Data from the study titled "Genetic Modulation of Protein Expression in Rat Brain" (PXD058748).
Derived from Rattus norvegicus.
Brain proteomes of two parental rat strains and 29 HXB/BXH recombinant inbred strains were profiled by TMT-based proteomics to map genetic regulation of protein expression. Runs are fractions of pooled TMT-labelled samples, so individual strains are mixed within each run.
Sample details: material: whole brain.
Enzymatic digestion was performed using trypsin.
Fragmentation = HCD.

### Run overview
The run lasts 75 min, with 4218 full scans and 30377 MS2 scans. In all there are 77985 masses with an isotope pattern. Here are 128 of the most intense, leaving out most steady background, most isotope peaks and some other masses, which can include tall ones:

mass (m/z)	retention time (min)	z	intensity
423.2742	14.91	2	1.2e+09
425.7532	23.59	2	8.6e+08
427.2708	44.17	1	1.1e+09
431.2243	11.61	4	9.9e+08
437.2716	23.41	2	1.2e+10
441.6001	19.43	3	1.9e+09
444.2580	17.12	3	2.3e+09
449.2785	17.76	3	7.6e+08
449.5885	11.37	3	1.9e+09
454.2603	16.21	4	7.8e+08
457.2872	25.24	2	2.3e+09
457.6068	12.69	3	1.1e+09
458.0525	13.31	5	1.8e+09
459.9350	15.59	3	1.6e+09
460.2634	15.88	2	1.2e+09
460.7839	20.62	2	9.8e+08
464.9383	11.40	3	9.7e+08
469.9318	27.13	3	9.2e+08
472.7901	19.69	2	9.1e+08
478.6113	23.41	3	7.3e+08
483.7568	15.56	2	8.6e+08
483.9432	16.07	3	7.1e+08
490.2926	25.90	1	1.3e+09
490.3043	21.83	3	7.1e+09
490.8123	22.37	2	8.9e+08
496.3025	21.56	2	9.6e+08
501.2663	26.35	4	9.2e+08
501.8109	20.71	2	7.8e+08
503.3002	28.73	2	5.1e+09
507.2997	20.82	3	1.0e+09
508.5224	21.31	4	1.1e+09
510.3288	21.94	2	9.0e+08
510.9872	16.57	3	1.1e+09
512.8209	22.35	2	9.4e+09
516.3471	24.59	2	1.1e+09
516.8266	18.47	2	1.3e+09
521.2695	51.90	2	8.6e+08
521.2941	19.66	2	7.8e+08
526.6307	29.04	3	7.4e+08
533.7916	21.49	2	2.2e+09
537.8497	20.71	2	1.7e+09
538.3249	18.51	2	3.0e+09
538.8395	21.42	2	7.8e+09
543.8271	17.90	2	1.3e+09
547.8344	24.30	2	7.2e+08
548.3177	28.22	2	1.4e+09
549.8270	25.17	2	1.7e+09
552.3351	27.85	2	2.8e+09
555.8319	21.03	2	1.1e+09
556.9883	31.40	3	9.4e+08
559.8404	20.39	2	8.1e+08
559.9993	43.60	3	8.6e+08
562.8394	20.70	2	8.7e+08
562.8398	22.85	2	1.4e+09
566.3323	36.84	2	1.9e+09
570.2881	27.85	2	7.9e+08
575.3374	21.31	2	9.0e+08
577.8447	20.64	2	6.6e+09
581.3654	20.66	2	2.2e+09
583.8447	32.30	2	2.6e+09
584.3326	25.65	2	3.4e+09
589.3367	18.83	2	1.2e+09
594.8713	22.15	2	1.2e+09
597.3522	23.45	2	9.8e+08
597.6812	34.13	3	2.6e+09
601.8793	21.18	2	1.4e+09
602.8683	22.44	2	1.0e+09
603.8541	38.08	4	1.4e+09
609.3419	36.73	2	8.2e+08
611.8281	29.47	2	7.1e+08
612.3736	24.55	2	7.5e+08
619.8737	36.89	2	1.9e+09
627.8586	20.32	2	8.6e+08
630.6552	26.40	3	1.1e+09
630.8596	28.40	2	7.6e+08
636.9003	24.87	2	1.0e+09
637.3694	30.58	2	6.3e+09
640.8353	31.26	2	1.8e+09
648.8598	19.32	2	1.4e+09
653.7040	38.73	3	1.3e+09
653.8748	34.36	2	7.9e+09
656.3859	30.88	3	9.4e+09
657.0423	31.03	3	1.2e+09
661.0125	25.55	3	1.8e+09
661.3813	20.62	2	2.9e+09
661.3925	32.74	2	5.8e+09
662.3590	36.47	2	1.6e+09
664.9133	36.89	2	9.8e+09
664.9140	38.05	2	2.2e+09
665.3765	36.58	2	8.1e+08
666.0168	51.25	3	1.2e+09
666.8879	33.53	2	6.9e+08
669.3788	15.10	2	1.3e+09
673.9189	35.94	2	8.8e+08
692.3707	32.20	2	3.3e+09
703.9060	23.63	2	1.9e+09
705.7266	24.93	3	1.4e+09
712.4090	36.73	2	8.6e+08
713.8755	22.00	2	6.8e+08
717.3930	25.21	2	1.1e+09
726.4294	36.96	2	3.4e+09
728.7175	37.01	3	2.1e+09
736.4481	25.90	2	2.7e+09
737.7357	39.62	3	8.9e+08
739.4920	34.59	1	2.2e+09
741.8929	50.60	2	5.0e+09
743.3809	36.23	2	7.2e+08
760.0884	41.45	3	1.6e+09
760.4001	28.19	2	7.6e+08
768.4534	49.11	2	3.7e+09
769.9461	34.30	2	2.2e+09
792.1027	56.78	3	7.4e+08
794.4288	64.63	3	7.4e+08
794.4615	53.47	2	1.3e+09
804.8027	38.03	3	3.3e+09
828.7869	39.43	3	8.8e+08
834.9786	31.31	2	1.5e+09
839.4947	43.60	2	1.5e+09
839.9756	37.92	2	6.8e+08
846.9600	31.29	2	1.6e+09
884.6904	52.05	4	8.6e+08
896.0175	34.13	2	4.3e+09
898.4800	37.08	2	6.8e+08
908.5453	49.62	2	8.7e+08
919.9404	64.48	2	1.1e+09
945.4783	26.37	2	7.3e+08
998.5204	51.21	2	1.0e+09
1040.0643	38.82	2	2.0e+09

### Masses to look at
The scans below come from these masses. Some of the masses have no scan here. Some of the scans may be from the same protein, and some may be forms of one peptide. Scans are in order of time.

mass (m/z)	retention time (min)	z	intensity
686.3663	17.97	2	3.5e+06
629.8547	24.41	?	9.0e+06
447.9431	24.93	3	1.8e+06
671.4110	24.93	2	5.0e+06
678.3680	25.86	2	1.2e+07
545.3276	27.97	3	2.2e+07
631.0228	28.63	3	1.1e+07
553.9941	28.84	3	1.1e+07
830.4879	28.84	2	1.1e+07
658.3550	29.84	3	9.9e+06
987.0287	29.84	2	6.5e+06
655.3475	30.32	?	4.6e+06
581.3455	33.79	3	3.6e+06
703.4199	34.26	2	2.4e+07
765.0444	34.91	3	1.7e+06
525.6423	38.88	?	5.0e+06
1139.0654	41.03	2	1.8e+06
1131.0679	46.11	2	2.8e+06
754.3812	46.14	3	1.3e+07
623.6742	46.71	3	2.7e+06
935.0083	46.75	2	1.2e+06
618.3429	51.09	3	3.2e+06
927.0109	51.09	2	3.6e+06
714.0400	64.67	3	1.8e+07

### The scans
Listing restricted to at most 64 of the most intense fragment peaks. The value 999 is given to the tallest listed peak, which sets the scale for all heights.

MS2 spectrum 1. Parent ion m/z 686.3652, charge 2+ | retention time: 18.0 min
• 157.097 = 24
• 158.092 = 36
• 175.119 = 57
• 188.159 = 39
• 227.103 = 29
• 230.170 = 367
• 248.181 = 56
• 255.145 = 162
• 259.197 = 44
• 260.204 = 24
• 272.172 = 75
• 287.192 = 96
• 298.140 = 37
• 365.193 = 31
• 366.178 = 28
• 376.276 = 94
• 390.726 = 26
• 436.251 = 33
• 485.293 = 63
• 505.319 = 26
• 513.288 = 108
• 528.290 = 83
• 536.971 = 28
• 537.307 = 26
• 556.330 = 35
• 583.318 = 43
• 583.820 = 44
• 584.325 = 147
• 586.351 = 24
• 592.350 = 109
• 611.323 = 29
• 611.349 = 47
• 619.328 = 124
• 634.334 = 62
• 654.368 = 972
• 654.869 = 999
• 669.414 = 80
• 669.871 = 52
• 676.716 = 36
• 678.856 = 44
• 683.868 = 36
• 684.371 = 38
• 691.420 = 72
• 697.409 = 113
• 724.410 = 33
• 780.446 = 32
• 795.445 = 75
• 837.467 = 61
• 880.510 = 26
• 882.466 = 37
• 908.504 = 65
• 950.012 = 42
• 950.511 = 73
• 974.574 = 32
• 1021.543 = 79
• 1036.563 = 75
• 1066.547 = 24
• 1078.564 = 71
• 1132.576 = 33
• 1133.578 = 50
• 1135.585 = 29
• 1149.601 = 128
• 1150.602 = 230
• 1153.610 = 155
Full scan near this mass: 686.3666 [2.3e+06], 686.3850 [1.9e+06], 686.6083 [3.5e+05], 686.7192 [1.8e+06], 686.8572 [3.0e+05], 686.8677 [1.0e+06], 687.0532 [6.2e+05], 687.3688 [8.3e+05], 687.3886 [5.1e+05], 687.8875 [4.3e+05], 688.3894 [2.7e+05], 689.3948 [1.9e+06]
Call: [+229.1629]-GPEALM[+15.9949]GAQPR
Confidence: 0.99
Close rivals: n/a
Peak identities: 175.119: y1 +R, 272.172: y2 +P, 528.290: y5 +GAQ, 287.192: b1 +[+229.1629]-G, 513.288: b3 +PE, 584.325: b4 +A, 697.409: b5 +L, 158.092: y1-NH3, 255.145: y2-NH3, 611.323: y6-CH4SO, 724.410: y7-CH4SO, 795.445: y8-CH4SO, 1021.543: y10-CH4SO, 780.446: b6-CH4SO, 837.467: b7-CH4SO, 908.504: b8-CH4SO, 1036.563: b9-CH4SO, 259.197: a1, 485.293: a3, 556.330: a4, 669.414: a5, 654.368: parent-CH4SO^2, 230.170: tag ion, 654.869: parent-CH4SO^2 M+1

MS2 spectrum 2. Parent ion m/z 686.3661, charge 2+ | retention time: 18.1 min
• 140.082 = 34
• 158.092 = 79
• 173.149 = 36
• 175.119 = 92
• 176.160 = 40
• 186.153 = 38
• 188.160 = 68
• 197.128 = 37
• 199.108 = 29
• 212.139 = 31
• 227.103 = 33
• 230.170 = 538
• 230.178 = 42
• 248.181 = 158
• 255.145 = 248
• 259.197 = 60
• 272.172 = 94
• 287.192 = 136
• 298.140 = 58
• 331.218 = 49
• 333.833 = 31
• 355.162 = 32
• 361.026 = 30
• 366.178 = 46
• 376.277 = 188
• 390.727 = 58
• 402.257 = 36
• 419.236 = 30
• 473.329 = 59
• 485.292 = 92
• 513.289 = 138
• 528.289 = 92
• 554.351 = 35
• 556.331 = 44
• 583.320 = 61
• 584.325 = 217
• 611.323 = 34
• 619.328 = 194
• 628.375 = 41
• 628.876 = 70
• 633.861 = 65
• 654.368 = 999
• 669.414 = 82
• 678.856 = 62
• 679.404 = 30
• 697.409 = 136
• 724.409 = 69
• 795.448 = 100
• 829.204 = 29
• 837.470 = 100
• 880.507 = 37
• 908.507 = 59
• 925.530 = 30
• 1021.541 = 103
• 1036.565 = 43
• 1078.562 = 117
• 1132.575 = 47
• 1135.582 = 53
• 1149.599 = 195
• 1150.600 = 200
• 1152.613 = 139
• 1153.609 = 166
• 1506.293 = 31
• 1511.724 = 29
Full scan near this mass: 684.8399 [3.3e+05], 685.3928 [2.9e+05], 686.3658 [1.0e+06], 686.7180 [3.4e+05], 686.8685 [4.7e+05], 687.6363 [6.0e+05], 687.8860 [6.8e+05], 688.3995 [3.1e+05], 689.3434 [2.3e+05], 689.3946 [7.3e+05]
The same precursor as scan 1 and at about the same time. The peaks in common include scan 1's b1, b3, b4, b5, y1, y2 and y5.
Call: [+229.1629]-GPEALM[+15.9949]GAQPR
Confidence: 0.99
Close rivals: n/a
Peak identities: 175.119: y1 +R, 272.172: y2 +P, 528.289: y5 +GAQ, 287.192: b1 +[+229.1629]-G, 513.289: b3 +PE, 584.325: b4 +A, 697.409: b5 +L, 158.092: y1-NH3, 255.145: y2-NH3, 611.323: y6-CH4SO, 724.409: y7-CH4SO, 795.448: y8-CH4SO, 1021.541: y10-CH4SO, 679.404: b5-H2O, 837.470: b7-CH4SO, 908.507: b8-CH4SO, 1036.565: b9-CH4SO, 259.197: a1, 485.292: a3, 556.331: a4, 669.414: a5, 654.368: parent-CH4SO^2, 298.140: internal PEA, 230.170: tag ion

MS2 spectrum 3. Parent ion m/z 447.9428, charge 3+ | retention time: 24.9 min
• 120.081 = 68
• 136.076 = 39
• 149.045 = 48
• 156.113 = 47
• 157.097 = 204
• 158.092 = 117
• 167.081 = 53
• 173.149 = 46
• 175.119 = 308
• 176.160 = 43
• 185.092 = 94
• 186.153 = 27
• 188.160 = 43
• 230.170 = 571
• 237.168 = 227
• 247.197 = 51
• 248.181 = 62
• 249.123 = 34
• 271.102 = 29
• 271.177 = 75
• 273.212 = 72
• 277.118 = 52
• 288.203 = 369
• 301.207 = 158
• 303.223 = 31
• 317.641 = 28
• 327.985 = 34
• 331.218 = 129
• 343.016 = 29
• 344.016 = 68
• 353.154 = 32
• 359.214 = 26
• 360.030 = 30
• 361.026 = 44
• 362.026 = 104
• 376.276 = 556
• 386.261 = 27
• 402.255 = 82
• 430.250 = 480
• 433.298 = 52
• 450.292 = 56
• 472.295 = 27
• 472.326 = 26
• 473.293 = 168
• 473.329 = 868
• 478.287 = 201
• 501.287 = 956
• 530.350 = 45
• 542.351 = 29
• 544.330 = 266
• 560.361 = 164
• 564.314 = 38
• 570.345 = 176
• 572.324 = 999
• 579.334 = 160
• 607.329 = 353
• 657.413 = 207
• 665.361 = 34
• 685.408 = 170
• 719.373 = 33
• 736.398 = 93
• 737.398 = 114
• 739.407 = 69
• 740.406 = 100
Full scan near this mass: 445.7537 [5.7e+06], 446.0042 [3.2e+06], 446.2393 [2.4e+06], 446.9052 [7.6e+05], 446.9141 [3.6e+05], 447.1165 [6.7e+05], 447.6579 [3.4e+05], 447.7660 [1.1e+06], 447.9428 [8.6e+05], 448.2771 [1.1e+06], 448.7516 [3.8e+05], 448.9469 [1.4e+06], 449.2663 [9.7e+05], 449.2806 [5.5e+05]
Call: [+229.1629]-AEAALPSPK[+229.1629]
Confidence: 0.99
Close rivals: n/a
Peak identities: 376.276: y1 +K[+229.1629], 473.329: y2 +P, 237.168: y2^2, 560.361: y3 +S, 657.413: y4 +P, 301.207: b1 +[+229.1629]-A, 430.250: b2 +E, 501.287: b3 +A, 572.324: b4 +A, 685.408: b5 +L, 542.351: y3-H2O, 273.212: a1, 402.255: a2, 473.293: a3, 544.330: a4, 157.097: internal PS-CO, 167.081: internal PS-H2O, 185.092: internal PS, 230.170: tag ion

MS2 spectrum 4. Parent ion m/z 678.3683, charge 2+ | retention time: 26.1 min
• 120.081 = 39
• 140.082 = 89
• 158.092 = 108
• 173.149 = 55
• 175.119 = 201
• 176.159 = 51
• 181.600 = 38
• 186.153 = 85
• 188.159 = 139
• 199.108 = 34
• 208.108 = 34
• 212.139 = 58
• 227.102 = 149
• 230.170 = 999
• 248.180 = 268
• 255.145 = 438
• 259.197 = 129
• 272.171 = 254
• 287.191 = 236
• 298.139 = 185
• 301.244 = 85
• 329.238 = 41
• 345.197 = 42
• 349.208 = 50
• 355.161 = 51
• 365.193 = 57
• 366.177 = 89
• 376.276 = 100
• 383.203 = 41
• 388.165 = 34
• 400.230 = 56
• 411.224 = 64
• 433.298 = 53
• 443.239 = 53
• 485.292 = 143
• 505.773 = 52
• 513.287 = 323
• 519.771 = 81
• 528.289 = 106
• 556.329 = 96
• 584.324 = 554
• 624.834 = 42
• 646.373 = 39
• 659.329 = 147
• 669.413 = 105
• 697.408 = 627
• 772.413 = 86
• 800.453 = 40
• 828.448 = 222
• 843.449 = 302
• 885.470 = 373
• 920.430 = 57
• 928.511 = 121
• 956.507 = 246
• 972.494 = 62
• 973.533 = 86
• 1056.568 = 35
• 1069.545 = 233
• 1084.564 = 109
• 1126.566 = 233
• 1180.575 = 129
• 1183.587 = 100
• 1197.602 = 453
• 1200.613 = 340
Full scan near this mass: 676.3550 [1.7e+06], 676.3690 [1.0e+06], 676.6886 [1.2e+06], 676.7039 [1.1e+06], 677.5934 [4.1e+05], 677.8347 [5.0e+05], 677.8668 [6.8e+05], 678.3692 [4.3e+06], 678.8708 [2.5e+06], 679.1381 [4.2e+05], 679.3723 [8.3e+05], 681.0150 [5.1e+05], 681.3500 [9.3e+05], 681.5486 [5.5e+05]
Compared with scan 1, the neutral mass is about 15.99 Da lighter. Shared peaks include scan 1's b1, b3, b4, b5, y1, y2 and y5.
Call: [+229.1629]-GPEALMGAQPR
Confidence: 0.99
Close rivals: n/a
Peak identities: 175.119: y1 +R, 272.171: y2 +P, 400.230: y3 +Q, 528.289: y5 +GA, 659.329: y6 +M, 772.413: y7 +L, 843.449: y8 +A, 972.494: y9 +E, 1069.545: y10 +P, 287.191: b1 +[+229.1629]-G, 513.287: b3 +PE, 584.324: b4 +A, 697.408: b5 +L, 828.448: b6 +M, 885.470: b7 +G, 956.507: b8 +A, 1084.564: b9 +Q, 158.092: y1-NH3, 255.145: y2-NH3, 383.203: y3-NH3, 259.197: a1, 485.292: a3, 556.329: a4, 669.413: a5, 800.453: a6, 928.511: a8, 1056.568: a9, 199.108: internal PE-CO, 227.102: internal PE, 298.139: internal PEA, 388.165: internal MGAQ, 411.224: internal PEAL, 230.170: tag ion

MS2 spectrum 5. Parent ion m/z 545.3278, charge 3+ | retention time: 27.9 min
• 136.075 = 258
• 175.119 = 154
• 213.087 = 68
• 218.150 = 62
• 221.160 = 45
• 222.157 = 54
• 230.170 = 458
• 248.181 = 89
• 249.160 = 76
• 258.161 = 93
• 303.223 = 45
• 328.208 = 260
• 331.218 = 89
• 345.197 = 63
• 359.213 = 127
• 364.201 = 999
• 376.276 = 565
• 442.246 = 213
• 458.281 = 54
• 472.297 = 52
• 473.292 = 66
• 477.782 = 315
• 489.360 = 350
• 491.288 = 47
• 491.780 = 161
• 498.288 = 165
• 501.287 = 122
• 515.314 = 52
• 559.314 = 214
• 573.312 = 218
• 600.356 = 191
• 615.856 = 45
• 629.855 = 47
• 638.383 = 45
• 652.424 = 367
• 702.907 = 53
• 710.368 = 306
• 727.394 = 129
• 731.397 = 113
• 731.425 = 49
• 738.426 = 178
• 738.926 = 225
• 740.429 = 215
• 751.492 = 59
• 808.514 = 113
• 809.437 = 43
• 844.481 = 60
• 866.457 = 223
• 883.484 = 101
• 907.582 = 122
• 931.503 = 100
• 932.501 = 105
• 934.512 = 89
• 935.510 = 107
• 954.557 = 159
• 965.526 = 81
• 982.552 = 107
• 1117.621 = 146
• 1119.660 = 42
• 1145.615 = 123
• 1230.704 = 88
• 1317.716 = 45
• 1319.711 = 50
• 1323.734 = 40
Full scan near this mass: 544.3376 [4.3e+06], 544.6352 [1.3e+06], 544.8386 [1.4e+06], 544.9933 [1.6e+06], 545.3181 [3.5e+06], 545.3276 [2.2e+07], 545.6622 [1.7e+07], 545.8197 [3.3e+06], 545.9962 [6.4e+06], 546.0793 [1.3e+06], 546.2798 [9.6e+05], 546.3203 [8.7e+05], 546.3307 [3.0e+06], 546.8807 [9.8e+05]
Call: [+229.1629]-ERPDVGVYIK[+229.1629]
Confidence: 0.99
Close rivals: n/a
Peak identities: 376.276: y1 +K[+229.1629], 489.360: y2 +I, 652.424: y3 +Y, 751.492: y4 +V, 808.514: y5 +G, 907.582: y6 +V, 1119.660: y8 +PD, 638.383: y9^2 +R, 359.213: b1 +[+229.1629]-E, 515.314: b2 +R, 258.161: b2^2, 727.394: b4 +PD, 364.201: b4^2, 883.484: b6 +VG, 442.246: b6^2, 982.552: b7 +V, 491.780: b7^2, 1145.615: b8 +Y, 573.312: b8^2, 629.855: b9^2 +I, 498.288: b2-NH3, 710.368: b4-NH3, 809.437: b5-NH3, 866.457: b6-NH3, 965.526: b7-NH3, 331.218: a1, 954.557: a7, 1117.621: a8, 213.087: internal PD, 136.075: immonium Y, 230.170: tag ion

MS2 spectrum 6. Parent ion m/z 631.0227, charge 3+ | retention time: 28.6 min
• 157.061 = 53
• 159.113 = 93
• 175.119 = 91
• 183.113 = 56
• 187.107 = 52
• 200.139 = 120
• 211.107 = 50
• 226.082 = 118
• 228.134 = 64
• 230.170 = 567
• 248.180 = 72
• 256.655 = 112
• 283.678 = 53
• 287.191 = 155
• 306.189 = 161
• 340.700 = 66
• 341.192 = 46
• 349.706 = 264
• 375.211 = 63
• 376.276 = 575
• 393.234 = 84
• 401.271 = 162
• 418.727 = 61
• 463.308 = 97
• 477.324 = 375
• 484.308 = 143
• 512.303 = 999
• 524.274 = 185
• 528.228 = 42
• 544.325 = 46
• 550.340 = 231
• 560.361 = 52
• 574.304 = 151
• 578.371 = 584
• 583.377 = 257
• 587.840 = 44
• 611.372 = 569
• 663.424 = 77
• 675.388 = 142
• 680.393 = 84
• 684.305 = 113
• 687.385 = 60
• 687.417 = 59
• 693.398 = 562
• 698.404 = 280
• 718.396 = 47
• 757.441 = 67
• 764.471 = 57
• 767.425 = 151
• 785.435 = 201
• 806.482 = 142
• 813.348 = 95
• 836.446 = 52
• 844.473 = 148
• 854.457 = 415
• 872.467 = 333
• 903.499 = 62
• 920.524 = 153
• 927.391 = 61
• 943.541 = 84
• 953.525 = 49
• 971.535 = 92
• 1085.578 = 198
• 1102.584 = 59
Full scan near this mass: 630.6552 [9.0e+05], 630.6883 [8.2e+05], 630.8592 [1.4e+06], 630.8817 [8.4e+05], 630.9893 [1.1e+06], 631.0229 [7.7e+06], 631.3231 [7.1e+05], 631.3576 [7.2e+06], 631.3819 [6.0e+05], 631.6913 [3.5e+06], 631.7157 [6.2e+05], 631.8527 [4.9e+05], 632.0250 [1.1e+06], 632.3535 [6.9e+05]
Call: [+229.1629]-GPQVSSSVNLDTTK[+229.1629]
Confidence: 0.99
Close rivals: n/a
Peak identities: 376.276: y1 +K[+229.1629], 477.324: y2 +T, 578.371: y3 +T, 693.398: y4 +D, 806.482: y5 +L, 920.524: y6 +N, 287.191: b1 +[+229.1629]-G, 512.303: b3 +PQ, 611.372: b4 +V, 698.404: b5 +S, 785.435: b6 +S, 872.467: b7 +S, 971.535: b8 +V, 1085.578: b9 +N, 560.361: y3-H2O, 675.388: y4-H2O, 903.499: y6-NH3, 680.393: b5-H2O, 767.425: b6-H2O, 854.457: b7-H2O, 953.525: b8-H2O, 484.308: a3, 583.377: a4, 757.441: a6, 844.473: a7, 943.541: a8, 159.113: internal VS-CO, 187.107: internal VS, 200.139: internal QV-CO, 228.134: internal QV, 230.170: tag ion

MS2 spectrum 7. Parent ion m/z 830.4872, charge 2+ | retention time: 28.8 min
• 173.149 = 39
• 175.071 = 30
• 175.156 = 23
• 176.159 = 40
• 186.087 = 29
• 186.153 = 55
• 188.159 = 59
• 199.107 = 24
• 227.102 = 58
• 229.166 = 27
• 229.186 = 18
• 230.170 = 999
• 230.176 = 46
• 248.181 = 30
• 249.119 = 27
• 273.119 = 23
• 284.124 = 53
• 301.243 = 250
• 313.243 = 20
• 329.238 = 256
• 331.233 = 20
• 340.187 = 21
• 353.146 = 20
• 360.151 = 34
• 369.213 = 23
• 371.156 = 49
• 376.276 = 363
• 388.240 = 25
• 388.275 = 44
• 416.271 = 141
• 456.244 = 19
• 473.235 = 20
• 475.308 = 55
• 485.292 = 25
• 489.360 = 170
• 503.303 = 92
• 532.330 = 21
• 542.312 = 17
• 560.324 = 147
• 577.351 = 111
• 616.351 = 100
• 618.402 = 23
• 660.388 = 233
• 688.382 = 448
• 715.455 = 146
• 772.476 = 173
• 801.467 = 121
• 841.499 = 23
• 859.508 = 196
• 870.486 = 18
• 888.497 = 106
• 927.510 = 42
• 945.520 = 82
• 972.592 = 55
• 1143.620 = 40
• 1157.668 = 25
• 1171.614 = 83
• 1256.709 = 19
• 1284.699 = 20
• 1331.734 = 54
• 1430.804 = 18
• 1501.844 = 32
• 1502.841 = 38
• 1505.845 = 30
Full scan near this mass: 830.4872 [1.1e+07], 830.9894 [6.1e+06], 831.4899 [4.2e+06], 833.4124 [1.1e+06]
Call: [+229.1629]-VSSGQISGPEIK[+229.1629]
Confidence: 0.99
Close rivals: n/a
Peak identities: 376.276: y1 +K[+229.1629], 489.360: y2 +I, 618.402: y3 +E, 715.455: y4 +P, 772.476: y5 +G, 859.508: y6 +S, 972.592: y7 +I, 1157.668: y9 +GQ, 1331.734: y11 +SS, 329.238: b1 +[+229.1629]-V, 416.271: b2 +S, 503.303: b3 +S, 560.324: b4 +G, 688.382: b5 +Q, 801.467: b6 +I, 888.497: b7 +S, 945.520: b8 +G, 1171.614: b10 +PE, 1284.699: b11 +I, 841.499: y6-H2O, 485.292: b3-H2O, 542.312: b4-H2O, 870.486: b7-H2O, 927.510: b8-H2O, 301.243: a1, 388.275: a2, 475.308: a3, 532.330: a4, 660.388: a5, 1143.620: a10, 1256.709: a11, 175.071: internal SS, 186.087: internal GQ, 199.107: internal PE-CO, 227.102: internal PE, 273.119: internal SGQ, 284.124: internal GPE, 340.187: internal PEI, 360.151: internal SSGQ, 371.156: internal SGPE, 230.170: tag ion

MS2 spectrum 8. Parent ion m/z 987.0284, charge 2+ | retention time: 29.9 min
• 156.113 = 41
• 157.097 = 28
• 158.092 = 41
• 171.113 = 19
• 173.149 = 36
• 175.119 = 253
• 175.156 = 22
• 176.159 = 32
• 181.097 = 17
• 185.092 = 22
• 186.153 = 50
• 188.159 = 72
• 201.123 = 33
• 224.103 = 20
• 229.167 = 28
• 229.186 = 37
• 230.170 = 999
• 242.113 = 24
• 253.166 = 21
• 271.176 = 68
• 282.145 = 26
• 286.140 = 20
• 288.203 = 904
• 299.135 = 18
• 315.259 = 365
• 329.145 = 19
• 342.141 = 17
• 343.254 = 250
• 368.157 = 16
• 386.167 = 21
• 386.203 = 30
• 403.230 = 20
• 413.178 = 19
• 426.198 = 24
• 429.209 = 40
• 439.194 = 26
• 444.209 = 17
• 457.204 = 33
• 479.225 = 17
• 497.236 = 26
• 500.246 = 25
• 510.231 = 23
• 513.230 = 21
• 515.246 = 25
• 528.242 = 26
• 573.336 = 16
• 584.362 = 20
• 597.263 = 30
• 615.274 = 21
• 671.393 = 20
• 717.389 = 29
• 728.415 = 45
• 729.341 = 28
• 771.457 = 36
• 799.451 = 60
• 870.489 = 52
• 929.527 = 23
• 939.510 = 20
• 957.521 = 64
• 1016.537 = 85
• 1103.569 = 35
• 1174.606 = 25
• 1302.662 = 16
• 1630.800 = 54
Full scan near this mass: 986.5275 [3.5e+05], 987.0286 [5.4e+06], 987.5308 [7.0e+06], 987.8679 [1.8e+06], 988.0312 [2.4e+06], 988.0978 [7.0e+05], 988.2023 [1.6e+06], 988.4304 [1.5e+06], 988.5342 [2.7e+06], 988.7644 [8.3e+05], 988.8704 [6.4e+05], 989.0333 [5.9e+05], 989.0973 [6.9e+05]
Call: [+229.1629]-LPSGSGAASPTTGSAVDIR
Confidence: 0.99
Close rivals: n/a
Peak identities: 175.119: y1 +R, 288.203: y2 +I, 403.230: y3 +D, 573.336: y5 +AV, 717.389: y7 +GS, 1016.537: y10 +PTT, 1103.569: y11 +S, 1174.606: y12 +A, 1302.662: y14 +GA, 1630.800: y18, 343.254: b1 +[+229.1629]-L, 584.362: b4 +PSG, 671.393: b5 +S, 728.415: b6 +G, 799.451: b7 +A, 870.489: b8 +A, 957.521: b9 +S, 158.092: y1-NH3, 271.176: y2-NH3, 386.203: y3-NH3, 939.510: b9-H2O, 315.259: a1, 771.457: a7, 929.527: a9, 157.097: internal PS-CO, 171.113: internal AV, 185.092: internal PS, 224.103: internal PSG-H2O, 242.113: internal PSG, 286.140: internal SPT, 329.145: internal PSGS, 386.167: internal PSGSG, 444.209: internal PTTGS, 457.204: internal PSGSGA, 515.246: internal PTTGSA, 230.170: tag ion

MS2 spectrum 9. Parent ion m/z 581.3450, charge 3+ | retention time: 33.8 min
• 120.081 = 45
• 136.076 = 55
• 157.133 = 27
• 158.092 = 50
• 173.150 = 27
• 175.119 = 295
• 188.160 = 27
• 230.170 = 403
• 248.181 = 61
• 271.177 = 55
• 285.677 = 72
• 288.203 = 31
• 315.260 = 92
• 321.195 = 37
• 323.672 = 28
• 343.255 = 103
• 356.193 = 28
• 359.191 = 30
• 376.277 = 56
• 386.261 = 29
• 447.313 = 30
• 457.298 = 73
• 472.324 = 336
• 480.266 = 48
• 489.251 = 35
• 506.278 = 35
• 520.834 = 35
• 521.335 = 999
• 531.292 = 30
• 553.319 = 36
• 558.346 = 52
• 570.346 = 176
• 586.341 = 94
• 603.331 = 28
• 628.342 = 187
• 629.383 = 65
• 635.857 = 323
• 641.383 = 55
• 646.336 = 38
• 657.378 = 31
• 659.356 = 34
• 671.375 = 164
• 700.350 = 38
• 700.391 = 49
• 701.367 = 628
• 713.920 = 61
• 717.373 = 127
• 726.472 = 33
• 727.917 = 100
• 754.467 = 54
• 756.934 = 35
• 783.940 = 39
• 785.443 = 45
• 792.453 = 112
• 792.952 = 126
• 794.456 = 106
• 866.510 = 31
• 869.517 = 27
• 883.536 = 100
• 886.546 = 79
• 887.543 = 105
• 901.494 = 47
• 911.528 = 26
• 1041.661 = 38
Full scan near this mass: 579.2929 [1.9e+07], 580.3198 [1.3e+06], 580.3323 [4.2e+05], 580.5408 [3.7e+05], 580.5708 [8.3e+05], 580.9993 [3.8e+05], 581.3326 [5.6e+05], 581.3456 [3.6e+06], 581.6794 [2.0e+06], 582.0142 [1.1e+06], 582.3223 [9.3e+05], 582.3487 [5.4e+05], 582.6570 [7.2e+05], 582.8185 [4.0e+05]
Call: [+229.1629]-INEDPK[+229.1629]DALLR
Confidence: 0.99
Close rivals: n/a
Peak identities: 175.119: y1 +R, 288.203: y2 +L, 472.324: y4 +AL, 1041.661: y7 +PK[+229.1629]D, 521.335: y7^2, 700.391: y10^2 +NED, 343.255: b1 +[+229.1629]-I, 457.298: b2 +N, 586.341: b3 +E, 701.367: b4 +D, 635.857: b7^2 +PK[+229.1629]D, 671.375: b8^2 +A, 727.917: b9^2 +L, 158.092: y1-NH3, 271.177: y2-NH3, 315.260: a1, 558.346: a3, 570.346: internal DPK[+229.1629], 641.383: internal PK[+229.1629]DA, 754.467: internal PK[+229.1629]DAL, 230.170: tag ion

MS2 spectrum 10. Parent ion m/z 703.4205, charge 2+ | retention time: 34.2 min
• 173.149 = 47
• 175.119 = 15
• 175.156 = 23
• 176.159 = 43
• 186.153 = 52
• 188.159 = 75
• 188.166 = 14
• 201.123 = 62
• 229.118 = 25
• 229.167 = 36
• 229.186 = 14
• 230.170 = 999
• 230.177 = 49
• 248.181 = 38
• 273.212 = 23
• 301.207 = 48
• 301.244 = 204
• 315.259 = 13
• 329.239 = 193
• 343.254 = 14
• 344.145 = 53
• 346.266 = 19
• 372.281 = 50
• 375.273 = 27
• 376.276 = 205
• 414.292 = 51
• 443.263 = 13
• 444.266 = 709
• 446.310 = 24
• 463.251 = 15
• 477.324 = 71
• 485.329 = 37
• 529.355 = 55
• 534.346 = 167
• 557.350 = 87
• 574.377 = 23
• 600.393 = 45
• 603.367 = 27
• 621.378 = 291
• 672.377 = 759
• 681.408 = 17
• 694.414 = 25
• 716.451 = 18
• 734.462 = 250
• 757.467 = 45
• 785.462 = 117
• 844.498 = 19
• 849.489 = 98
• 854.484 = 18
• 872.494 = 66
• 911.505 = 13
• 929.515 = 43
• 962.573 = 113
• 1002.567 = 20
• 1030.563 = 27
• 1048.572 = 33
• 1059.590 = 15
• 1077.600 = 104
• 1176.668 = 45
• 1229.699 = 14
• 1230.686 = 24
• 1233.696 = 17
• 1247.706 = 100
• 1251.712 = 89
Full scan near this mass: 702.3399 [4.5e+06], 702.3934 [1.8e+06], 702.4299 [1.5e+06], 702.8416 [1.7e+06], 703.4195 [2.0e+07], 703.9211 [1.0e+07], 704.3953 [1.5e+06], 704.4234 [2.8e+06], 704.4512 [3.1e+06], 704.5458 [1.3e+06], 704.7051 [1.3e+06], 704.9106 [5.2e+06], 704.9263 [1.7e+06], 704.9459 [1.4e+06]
Call: [+229.1629]-VDIDISGTK[+229.1629]
Confidence: 0.99
Close rivals: n/a
Peak identities: 376.276: y1 +K[+229.1629], 477.324: y2 +T, 534.346: y3 +G, 621.378: y4 +S, 734.462: y5 +I, 849.489: y6 +D, 962.573: y7 +I, 1077.600: y8 +D, 329.239: b1 +[+229.1629]-V, 444.266: b2 +D, 557.350: b3 +I, 672.377: b4 +D, 785.462: b5 +I, 872.494: b6 +S, 929.515: b7 +G, 1030.563: b8 +T, 603.367: y4-H2O, 716.451: y5-H2O, 1059.590: y8-H2O, 854.484: b6-H2O, 911.505: b7-H2O, 301.244: a1, 529.355: a3, 757.467: a5, 844.498: a6, 1002.567: a8, 694.414: parent-H2O^2, 201.123: internal IS, 229.118: internal DI, 344.145: internal DID, 230.170: tag ion

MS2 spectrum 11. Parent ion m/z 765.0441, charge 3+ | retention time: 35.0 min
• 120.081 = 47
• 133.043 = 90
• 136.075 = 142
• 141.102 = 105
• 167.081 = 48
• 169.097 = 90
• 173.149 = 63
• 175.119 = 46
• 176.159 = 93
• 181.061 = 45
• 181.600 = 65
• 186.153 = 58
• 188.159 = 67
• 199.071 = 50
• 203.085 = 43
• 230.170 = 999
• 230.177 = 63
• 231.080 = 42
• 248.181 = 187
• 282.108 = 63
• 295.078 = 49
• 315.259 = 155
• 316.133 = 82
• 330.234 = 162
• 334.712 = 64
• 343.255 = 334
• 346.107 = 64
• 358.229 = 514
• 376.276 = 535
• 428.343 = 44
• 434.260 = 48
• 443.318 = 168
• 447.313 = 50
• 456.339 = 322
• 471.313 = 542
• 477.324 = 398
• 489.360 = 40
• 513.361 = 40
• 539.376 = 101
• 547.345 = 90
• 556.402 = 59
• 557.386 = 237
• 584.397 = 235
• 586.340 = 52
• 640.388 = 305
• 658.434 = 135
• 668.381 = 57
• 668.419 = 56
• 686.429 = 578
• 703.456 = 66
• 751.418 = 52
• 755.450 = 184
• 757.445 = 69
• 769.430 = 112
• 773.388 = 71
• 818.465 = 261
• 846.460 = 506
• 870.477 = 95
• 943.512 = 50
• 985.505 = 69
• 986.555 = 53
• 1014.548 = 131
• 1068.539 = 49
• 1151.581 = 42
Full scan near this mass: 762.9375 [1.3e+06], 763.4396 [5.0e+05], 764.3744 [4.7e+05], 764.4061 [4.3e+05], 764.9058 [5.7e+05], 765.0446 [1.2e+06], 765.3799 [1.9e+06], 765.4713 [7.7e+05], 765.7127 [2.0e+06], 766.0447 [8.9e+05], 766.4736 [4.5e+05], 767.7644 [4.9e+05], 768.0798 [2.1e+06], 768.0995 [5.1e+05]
Call: [+229.1629]-LLTEC[+57.0215]PAM[+15.9949]M[+15.9949]DTEYTK[+229.1629]
Confidence: 0.99
Close rivals: n/a
Peak identities: 376.276: y1 +K[+229.1629], 477.324: y2 +T, 640.388: y3 +Y, 769.430: y4 +E, 870.477: y5 +T, 985.505: y6 +D, 343.255: b1 +[+229.1629]-L, 456.339: b2 +L, 557.386: b3 +T, 686.429: b4 +E, 846.460: b5 +C[+57.0215], 943.512: b6 +P, 1014.548: b7 +A, 751.418: y4-H2O, 1068.539: y7-CH4SO, 539.376: b3-H2O, 668.419: b4-H2O, 315.259: a1, 428.343: a2, 658.434: a4, 818.465: a5, 986.555: a7, 141.102: internal PA-CO, 169.097: internal PA, 295.078: internal M[+15.9949]M[+15.9949], 316.133: internal PAM[+15.9949], 133.043: immonium C(cam), 136.075: immonium Y, 230.170: tag ion

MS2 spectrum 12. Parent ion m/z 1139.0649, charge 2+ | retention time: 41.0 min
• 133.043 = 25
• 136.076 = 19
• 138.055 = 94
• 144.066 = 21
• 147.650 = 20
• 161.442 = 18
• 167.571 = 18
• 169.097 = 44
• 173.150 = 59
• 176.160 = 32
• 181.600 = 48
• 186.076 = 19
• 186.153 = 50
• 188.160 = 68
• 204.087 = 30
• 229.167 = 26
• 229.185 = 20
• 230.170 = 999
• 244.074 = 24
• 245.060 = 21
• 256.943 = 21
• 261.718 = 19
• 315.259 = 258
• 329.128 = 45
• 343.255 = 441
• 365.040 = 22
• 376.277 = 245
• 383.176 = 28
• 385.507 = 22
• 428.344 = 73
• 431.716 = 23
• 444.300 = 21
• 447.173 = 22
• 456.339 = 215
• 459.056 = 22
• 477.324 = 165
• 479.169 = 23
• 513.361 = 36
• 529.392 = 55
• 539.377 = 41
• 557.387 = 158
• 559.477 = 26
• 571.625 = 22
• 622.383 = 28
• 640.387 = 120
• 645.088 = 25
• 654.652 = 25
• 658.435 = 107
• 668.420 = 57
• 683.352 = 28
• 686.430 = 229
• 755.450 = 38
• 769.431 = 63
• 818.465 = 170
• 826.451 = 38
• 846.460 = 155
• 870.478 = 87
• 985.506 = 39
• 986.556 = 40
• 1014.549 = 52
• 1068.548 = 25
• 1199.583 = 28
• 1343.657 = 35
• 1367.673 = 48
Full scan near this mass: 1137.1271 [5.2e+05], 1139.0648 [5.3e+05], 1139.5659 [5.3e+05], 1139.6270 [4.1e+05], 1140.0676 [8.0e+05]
Compared with scan 11, the neutral mass is about 16.00 Da lighter. Shared peaks include that scan's b5, b7, y1, y2, y3, y4, y5 and y6.
Call: [+229.1629]-LLTEC[+57.0215]PAMM[+15.9949]DTEYTK[+229.1629]
Confidence: 0.55
Close rivals: [+229.1629]-LLTEC[+57.0215]PAM[+15.9949]MDTEYTK[+229.1629] (prob. 0.45)
Peak identities (best match): 376.277: y1 +K[+229.1629], 477.324: y2 +T, 640.387: y3 +Y, 769.431: y4 +E, 870.478: y5 +T, 985.506: y6 +D, 343.255: b1 +[+229.1629]-L, 456.339: b2 +L, 557.387: b3 +T, 686.430: b4 +E, 846.460: b5 +C[+57.0215], 1014.549: b7 +PA, 622.383: y3-H2O, 1068.548: y7-CH4SO, 1199.583: y8-CH4SO, 1367.673: y10-CH4SO, 539.377: b3-H2O, 668.420: b4-H2O, 1343.657: b10-CH4SO, 315.259: a1, 428.344: a2, 529.392: a3, 658.435: a4, 818.465: a5, 986.556: a7, 169.097: internal PA, 329.128: internal C[+57.0215]PA, 447.173: internal PAMM[+15.9949], 133.043: immonium C(cam), 136.076: immonium Y, 230.170: tag ion

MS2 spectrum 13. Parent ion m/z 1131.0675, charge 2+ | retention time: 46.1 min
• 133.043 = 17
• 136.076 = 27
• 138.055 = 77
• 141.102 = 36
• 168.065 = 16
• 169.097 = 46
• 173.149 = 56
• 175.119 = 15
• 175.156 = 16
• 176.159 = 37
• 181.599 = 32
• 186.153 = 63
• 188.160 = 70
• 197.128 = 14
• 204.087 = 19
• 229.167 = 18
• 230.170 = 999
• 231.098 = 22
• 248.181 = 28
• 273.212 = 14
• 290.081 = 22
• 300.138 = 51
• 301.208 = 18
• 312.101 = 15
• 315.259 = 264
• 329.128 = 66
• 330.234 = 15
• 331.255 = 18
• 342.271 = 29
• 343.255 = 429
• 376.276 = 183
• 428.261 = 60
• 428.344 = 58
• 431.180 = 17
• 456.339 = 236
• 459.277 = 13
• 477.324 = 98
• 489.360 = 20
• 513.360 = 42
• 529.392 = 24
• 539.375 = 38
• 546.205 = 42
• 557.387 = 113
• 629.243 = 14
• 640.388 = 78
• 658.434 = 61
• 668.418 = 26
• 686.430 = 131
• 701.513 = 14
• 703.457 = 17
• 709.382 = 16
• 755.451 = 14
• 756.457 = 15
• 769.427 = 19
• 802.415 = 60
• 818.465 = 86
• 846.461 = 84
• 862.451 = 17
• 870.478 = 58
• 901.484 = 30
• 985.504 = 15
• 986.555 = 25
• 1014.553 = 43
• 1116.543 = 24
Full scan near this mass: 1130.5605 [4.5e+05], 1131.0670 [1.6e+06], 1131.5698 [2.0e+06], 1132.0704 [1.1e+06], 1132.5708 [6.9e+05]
Compared with scan 11, this peptide measures about 31.99 Da lighter. The peaks in common include scan 11's b5, b7, y1, y2, y3, y4, y5 and y6.
Call: [+229.1629]-LLTEC[+57.0215]PAMMDTEYTK[+229.1629]
Confidence: 0.99
Close rivals: n/a
Peak identities: 376.276: y1 +K[+229.1629], 477.324: y2 +T, 640.388: y3 +Y, 769.427: y4 +E, 870.478: y5 +T, 985.504: y6 +D, 1116.543: y7 +M, 343.255: b1 +[+229.1629]-L, 456.339: b2 +L, 557.387: b3 +T, 686.430: b4 +E, 846.461: b5 +C[+57.0215], 1014.553: b7 +PA, 539.375: b3-H2O, 668.418: b4-H2O, 315.259: a1, 428.344: a2, 529.392: a3, 658.434: a4, 818.465: a5, 986.555: a7, 141.102: internal PA-CO, 169.097: internal PA, 231.098: internal TE, 290.081: internal EC[+57.0215], 300.138: internal PAM, 329.128: internal C[+57.0215]PA, 431.180: internal PAMM, 546.205: internal PAMMD, 133.043: immonium C(cam), 136.076: immonium Y, 230.170: tag ion

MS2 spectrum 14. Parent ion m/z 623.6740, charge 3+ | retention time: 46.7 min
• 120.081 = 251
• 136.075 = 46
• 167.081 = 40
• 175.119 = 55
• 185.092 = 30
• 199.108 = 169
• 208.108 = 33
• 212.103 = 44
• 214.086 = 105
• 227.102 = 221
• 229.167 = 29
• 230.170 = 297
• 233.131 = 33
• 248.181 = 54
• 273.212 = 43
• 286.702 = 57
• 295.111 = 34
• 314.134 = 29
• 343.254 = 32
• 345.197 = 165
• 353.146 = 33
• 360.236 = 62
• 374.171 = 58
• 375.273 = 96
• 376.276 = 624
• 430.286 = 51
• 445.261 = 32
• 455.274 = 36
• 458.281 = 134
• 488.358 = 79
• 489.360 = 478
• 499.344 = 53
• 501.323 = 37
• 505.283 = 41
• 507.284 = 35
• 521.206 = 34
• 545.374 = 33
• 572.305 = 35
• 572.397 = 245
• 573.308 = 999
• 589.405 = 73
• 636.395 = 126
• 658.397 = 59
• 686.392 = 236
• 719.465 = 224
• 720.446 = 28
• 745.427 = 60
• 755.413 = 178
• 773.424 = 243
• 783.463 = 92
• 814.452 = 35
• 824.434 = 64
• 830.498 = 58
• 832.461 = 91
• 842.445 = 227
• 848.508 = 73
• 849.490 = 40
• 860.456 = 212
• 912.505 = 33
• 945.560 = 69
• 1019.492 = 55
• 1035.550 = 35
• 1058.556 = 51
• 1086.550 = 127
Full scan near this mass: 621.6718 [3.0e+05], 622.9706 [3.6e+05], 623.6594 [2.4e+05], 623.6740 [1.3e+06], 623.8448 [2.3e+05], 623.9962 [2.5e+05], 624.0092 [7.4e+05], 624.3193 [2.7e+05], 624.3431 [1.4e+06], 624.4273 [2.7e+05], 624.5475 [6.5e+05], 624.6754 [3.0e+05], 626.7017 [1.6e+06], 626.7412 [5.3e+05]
Call: [+229.1629]-DIDISSPEFM[+15.9949]IK[+229.1629]
Confidence: 0.99
Close rivals: n/a
Peak identities: 376.276: y1 +K[+229.1629], 489.360: y2 +I, 636.395: y3 +M[+15.9949], 783.463: y4 +F, 912.505: y5 +E, 505.283: y6^2 +P, 345.197: b1 +[+229.1629]-D, 458.281: b2 +I, 573.308: b3 +D, 686.392: b4 +I, 773.424: b5 +S, 860.456: b6 +S, 1086.550: b8 +PE, 572.397: y3-CH4SO, 719.465: y4-CH4SO, 848.508: y5-CH4SO, 945.560: y6-CH4SO, 755.413: b5-H2O, 842.445: b6-H2O, 430.286: a2, 658.397: a4, 745.427: a5, 832.461: a6, 1058.556: a8, 167.081: internal SP-H2O, 185.092: internal SP, 199.108: internal PE-CO, 227.102: internal PE, 295.111: internal FM[+15.9949], 314.134: internal SPE, 374.171: internal PEF, 521.206: internal PEFM[+15.9949], 120.081: immonium F, 230.170: tag ion

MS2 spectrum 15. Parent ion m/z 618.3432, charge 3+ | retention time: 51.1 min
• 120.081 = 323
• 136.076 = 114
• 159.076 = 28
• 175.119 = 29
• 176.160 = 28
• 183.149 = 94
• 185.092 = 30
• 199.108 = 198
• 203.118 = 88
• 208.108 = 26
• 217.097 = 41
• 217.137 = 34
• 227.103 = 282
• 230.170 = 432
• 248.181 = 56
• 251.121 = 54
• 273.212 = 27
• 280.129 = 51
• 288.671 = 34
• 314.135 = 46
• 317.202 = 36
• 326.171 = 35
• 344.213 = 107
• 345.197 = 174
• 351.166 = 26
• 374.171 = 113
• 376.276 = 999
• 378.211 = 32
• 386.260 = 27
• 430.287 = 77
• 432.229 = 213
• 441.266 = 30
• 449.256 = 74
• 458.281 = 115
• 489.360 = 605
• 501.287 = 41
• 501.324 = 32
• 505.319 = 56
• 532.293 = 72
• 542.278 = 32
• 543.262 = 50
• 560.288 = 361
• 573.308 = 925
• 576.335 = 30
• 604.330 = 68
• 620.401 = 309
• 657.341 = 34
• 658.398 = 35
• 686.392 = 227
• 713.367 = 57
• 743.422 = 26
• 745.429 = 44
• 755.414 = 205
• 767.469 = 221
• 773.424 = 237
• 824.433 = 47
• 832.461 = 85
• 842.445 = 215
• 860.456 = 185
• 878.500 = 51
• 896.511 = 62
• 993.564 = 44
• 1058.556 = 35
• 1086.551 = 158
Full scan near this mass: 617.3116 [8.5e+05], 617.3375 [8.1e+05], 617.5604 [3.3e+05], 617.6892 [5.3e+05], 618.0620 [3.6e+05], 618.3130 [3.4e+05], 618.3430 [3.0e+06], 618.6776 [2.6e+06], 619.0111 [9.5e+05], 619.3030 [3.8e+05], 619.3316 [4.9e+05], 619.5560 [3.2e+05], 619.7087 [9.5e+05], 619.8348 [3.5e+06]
Compared with scan 14, the neutral mass is about 15.99 Da lighter. Shared peaks include scan 14's b2, b3, b4, b5, b6, b8, y1 and y2. Shifted by that mass: scan 14's y3 to 620.401, y4 to 767.469, y5 to 896.511.
Call: [+229.1629]-DIDISSPEFMIK[+229.1629]
Confidence: 0.99
Close rivals: n/a
Peak identities: 376.276: y1 +K[+229.1629], 489.360: y2 +I, 620.401: y3 +M, 767.469: y4 +F, 896.511: y5 +E, 993.564: y6 +P, 345.197: b1 +[+229.1629]-D, 458.281: b2 +I, 573.308: b3 +D, 686.392: b4 +I, 773.424: b5 +S, 860.456: b6 +S, 1086.551: b8 +PE, 878.500: y5-H2O, 532.293: y7-NH3^2, 755.414: b5-H2O, 842.445: b6-H2O, 317.202: a1, 430.287: a2, 658.398: a4, 745.429: a5, 832.461: a6, 1058.556: a8, 185.092: internal SP, 199.108: internal PE-CO, 227.103: internal PE, 314.135: internal SPE, 374.171: internal PEF, 120.081: immonium F, 230.170: tag ion

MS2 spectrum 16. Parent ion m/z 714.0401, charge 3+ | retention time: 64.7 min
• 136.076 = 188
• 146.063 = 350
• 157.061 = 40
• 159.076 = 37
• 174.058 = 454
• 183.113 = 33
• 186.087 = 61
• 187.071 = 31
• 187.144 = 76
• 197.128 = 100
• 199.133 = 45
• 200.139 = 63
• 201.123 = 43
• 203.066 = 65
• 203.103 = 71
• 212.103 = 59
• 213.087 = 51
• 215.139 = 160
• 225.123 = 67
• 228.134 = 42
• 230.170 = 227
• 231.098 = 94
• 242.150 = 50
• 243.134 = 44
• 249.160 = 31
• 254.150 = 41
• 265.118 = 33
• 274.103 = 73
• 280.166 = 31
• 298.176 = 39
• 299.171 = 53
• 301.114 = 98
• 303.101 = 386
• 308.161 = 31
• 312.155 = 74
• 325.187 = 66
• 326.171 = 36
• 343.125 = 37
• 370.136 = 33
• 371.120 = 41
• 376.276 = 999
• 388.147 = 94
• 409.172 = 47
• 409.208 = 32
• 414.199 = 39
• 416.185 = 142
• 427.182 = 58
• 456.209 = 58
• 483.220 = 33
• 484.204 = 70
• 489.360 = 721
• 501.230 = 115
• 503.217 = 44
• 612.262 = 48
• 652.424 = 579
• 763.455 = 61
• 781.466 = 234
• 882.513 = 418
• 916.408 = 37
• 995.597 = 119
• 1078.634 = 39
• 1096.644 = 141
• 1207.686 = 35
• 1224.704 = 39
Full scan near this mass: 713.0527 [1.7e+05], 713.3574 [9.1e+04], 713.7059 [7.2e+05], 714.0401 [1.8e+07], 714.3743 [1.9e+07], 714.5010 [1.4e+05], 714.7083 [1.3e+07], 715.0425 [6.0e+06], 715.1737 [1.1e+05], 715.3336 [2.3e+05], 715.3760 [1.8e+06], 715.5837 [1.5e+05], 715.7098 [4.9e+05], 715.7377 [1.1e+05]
Call: [+42.0106]-MELSDANLQTLTEYLK[+229.1629]
Confidence: 0.99
Close rivals: n/a
Peak identities: 376.276: y1 +K[+229.1629], 489.360: y2 +L, 652.424: y3 +Y, 781.466: y4 +E, 882.513: y5 +T, 995.597: y6 +L, 1096.644: y7 +T, 1224.704: y8 +Q, 174.058: b1 +[+42.0106]-M, 303.101: b2 +E, 416.185: b3 +L, 503.217: b4 +S, 916.408: b8, 763.455: y4-H2O, 1078.634: y7-H2O, 1207.686: y8-NH3, 146.063: a1, 159.076: internal DA-CO, 183.113: internal LS-H2O, 186.087: internal AN, 187.071: internal DA, 187.144: internal TL-CO, 197.128: internal TL-H2O, 200.139: internal NL-CO, 201.123: internal LS, 203.066: internal SD, 203.103: internal TE-CO, 213.087: internal TE-H2O, 215.139: internal TL, 225.123: internal EL-H2O, 228.134: internal NL, 231.098: internal TE, 242.150: internal LQ, 243.134: internal EL, 274.103: internal SDA, 299.171: internal ANL, 301.114: internal DAN, 388.147: internal SDAN, 414.199: internal DANL, 136.076: immonium Y, 230.170: tag ion

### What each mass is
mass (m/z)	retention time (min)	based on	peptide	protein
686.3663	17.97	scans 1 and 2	[+229.1629]-GPEALM[+15.9949]GAQPR	Palm3
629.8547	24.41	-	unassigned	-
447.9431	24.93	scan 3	[+229.1629]-AEAALPSPK[+229.1629]	Ahnak
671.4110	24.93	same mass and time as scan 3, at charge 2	[+229.1629]-AEAALPSPK[+229.1629]	Ahnak
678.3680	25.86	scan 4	[+229.1629]-GPEALMGAQPR	Palm3
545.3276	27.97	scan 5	[+229.1629]-ERPDVGVYIK[+229.1629]	Kif3a
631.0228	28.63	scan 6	[+229.1629]-GPQVSSSVNLDTTK[+229.1629]	Ahnak
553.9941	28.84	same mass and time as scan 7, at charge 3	[+229.1629]-VSSGQISGPEIK[+229.1629]	Ahnak
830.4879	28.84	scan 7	[+229.1629]-VSSGQISGPEIK[+229.1629]	Ahnak
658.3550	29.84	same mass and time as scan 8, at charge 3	[+229.1629]-LPSGSGAASPTTGSAVDIR	Ahnak
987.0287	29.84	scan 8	[+229.1629]-LPSGSGAASPTTGSAVDIR	Ahnak
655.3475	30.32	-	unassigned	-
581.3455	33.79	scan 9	[+229.1629]-INEDPK[+229.1629]DALLR	Kif3a
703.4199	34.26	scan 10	[+229.1629]-VDIDISGTK[+229.1629]	Ahnak
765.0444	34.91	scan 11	[+229.1629]-LLTEC[+57.0215]PAM[+15.9949]M[+15.9949]DTEYTK[+229.1629]	Cse1l
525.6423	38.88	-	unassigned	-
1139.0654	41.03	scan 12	[+229.1629]-LLTEC[+57.0215]PAMM[+15.9949]DTEYTK[+229.1629] (site uncertain)	Cse1l
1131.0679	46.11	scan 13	[+229.1629]-LLTEC[+57.0215]PAMMDTEYTK[+229.1629]	Cse1l
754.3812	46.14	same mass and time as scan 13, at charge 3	[+229.1629]-LLTEC[+57.0215]PAMMDTEYTK[+229.1629]	Cse1l
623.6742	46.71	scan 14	[+229.1629]-DIDISSPEFM[+15.9949]IK[+229.1629]	Ahnak
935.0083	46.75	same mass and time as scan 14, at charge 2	[+229.1629]-DIDISSPEFM[+15.9949]IK[+229.1629]	Ahnak
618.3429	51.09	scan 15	[+229.1629]-DIDISSPEFMIK[+229.1629]	Ahnak
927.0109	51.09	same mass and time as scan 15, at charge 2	[+229.1629]-DIDISSPEFMIK[+229.1629]	Ahnak
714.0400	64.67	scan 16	[+42.0106]-MELSDANLQTLTEYLK[+229.1629]	Cse1l

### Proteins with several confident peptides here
- Scans 3, 6, 7, 8, 10, 14 and 15: 6 peptides of AHNAK nucleoprotein (Ahnak, A0ABK0LFP9). These scans cover residues 208-219, 244-262, 806-814, 4906-4914, 5308-5319 and 5394-5407 of its 5678 residues.
- Scans 5 and 9: 2 peptides of Kinesin-like protein (Kif3a, A0A8I6AP89). These scans cover residues 173-182 and 351-361 of its 720 residues.
- Scans 11, 12, 13 and 16: 2 peptides of Exportin-2 (Cse1l, A0ABK0L107). These scans cover residues 1-16 and 849-863 of its 978 residues.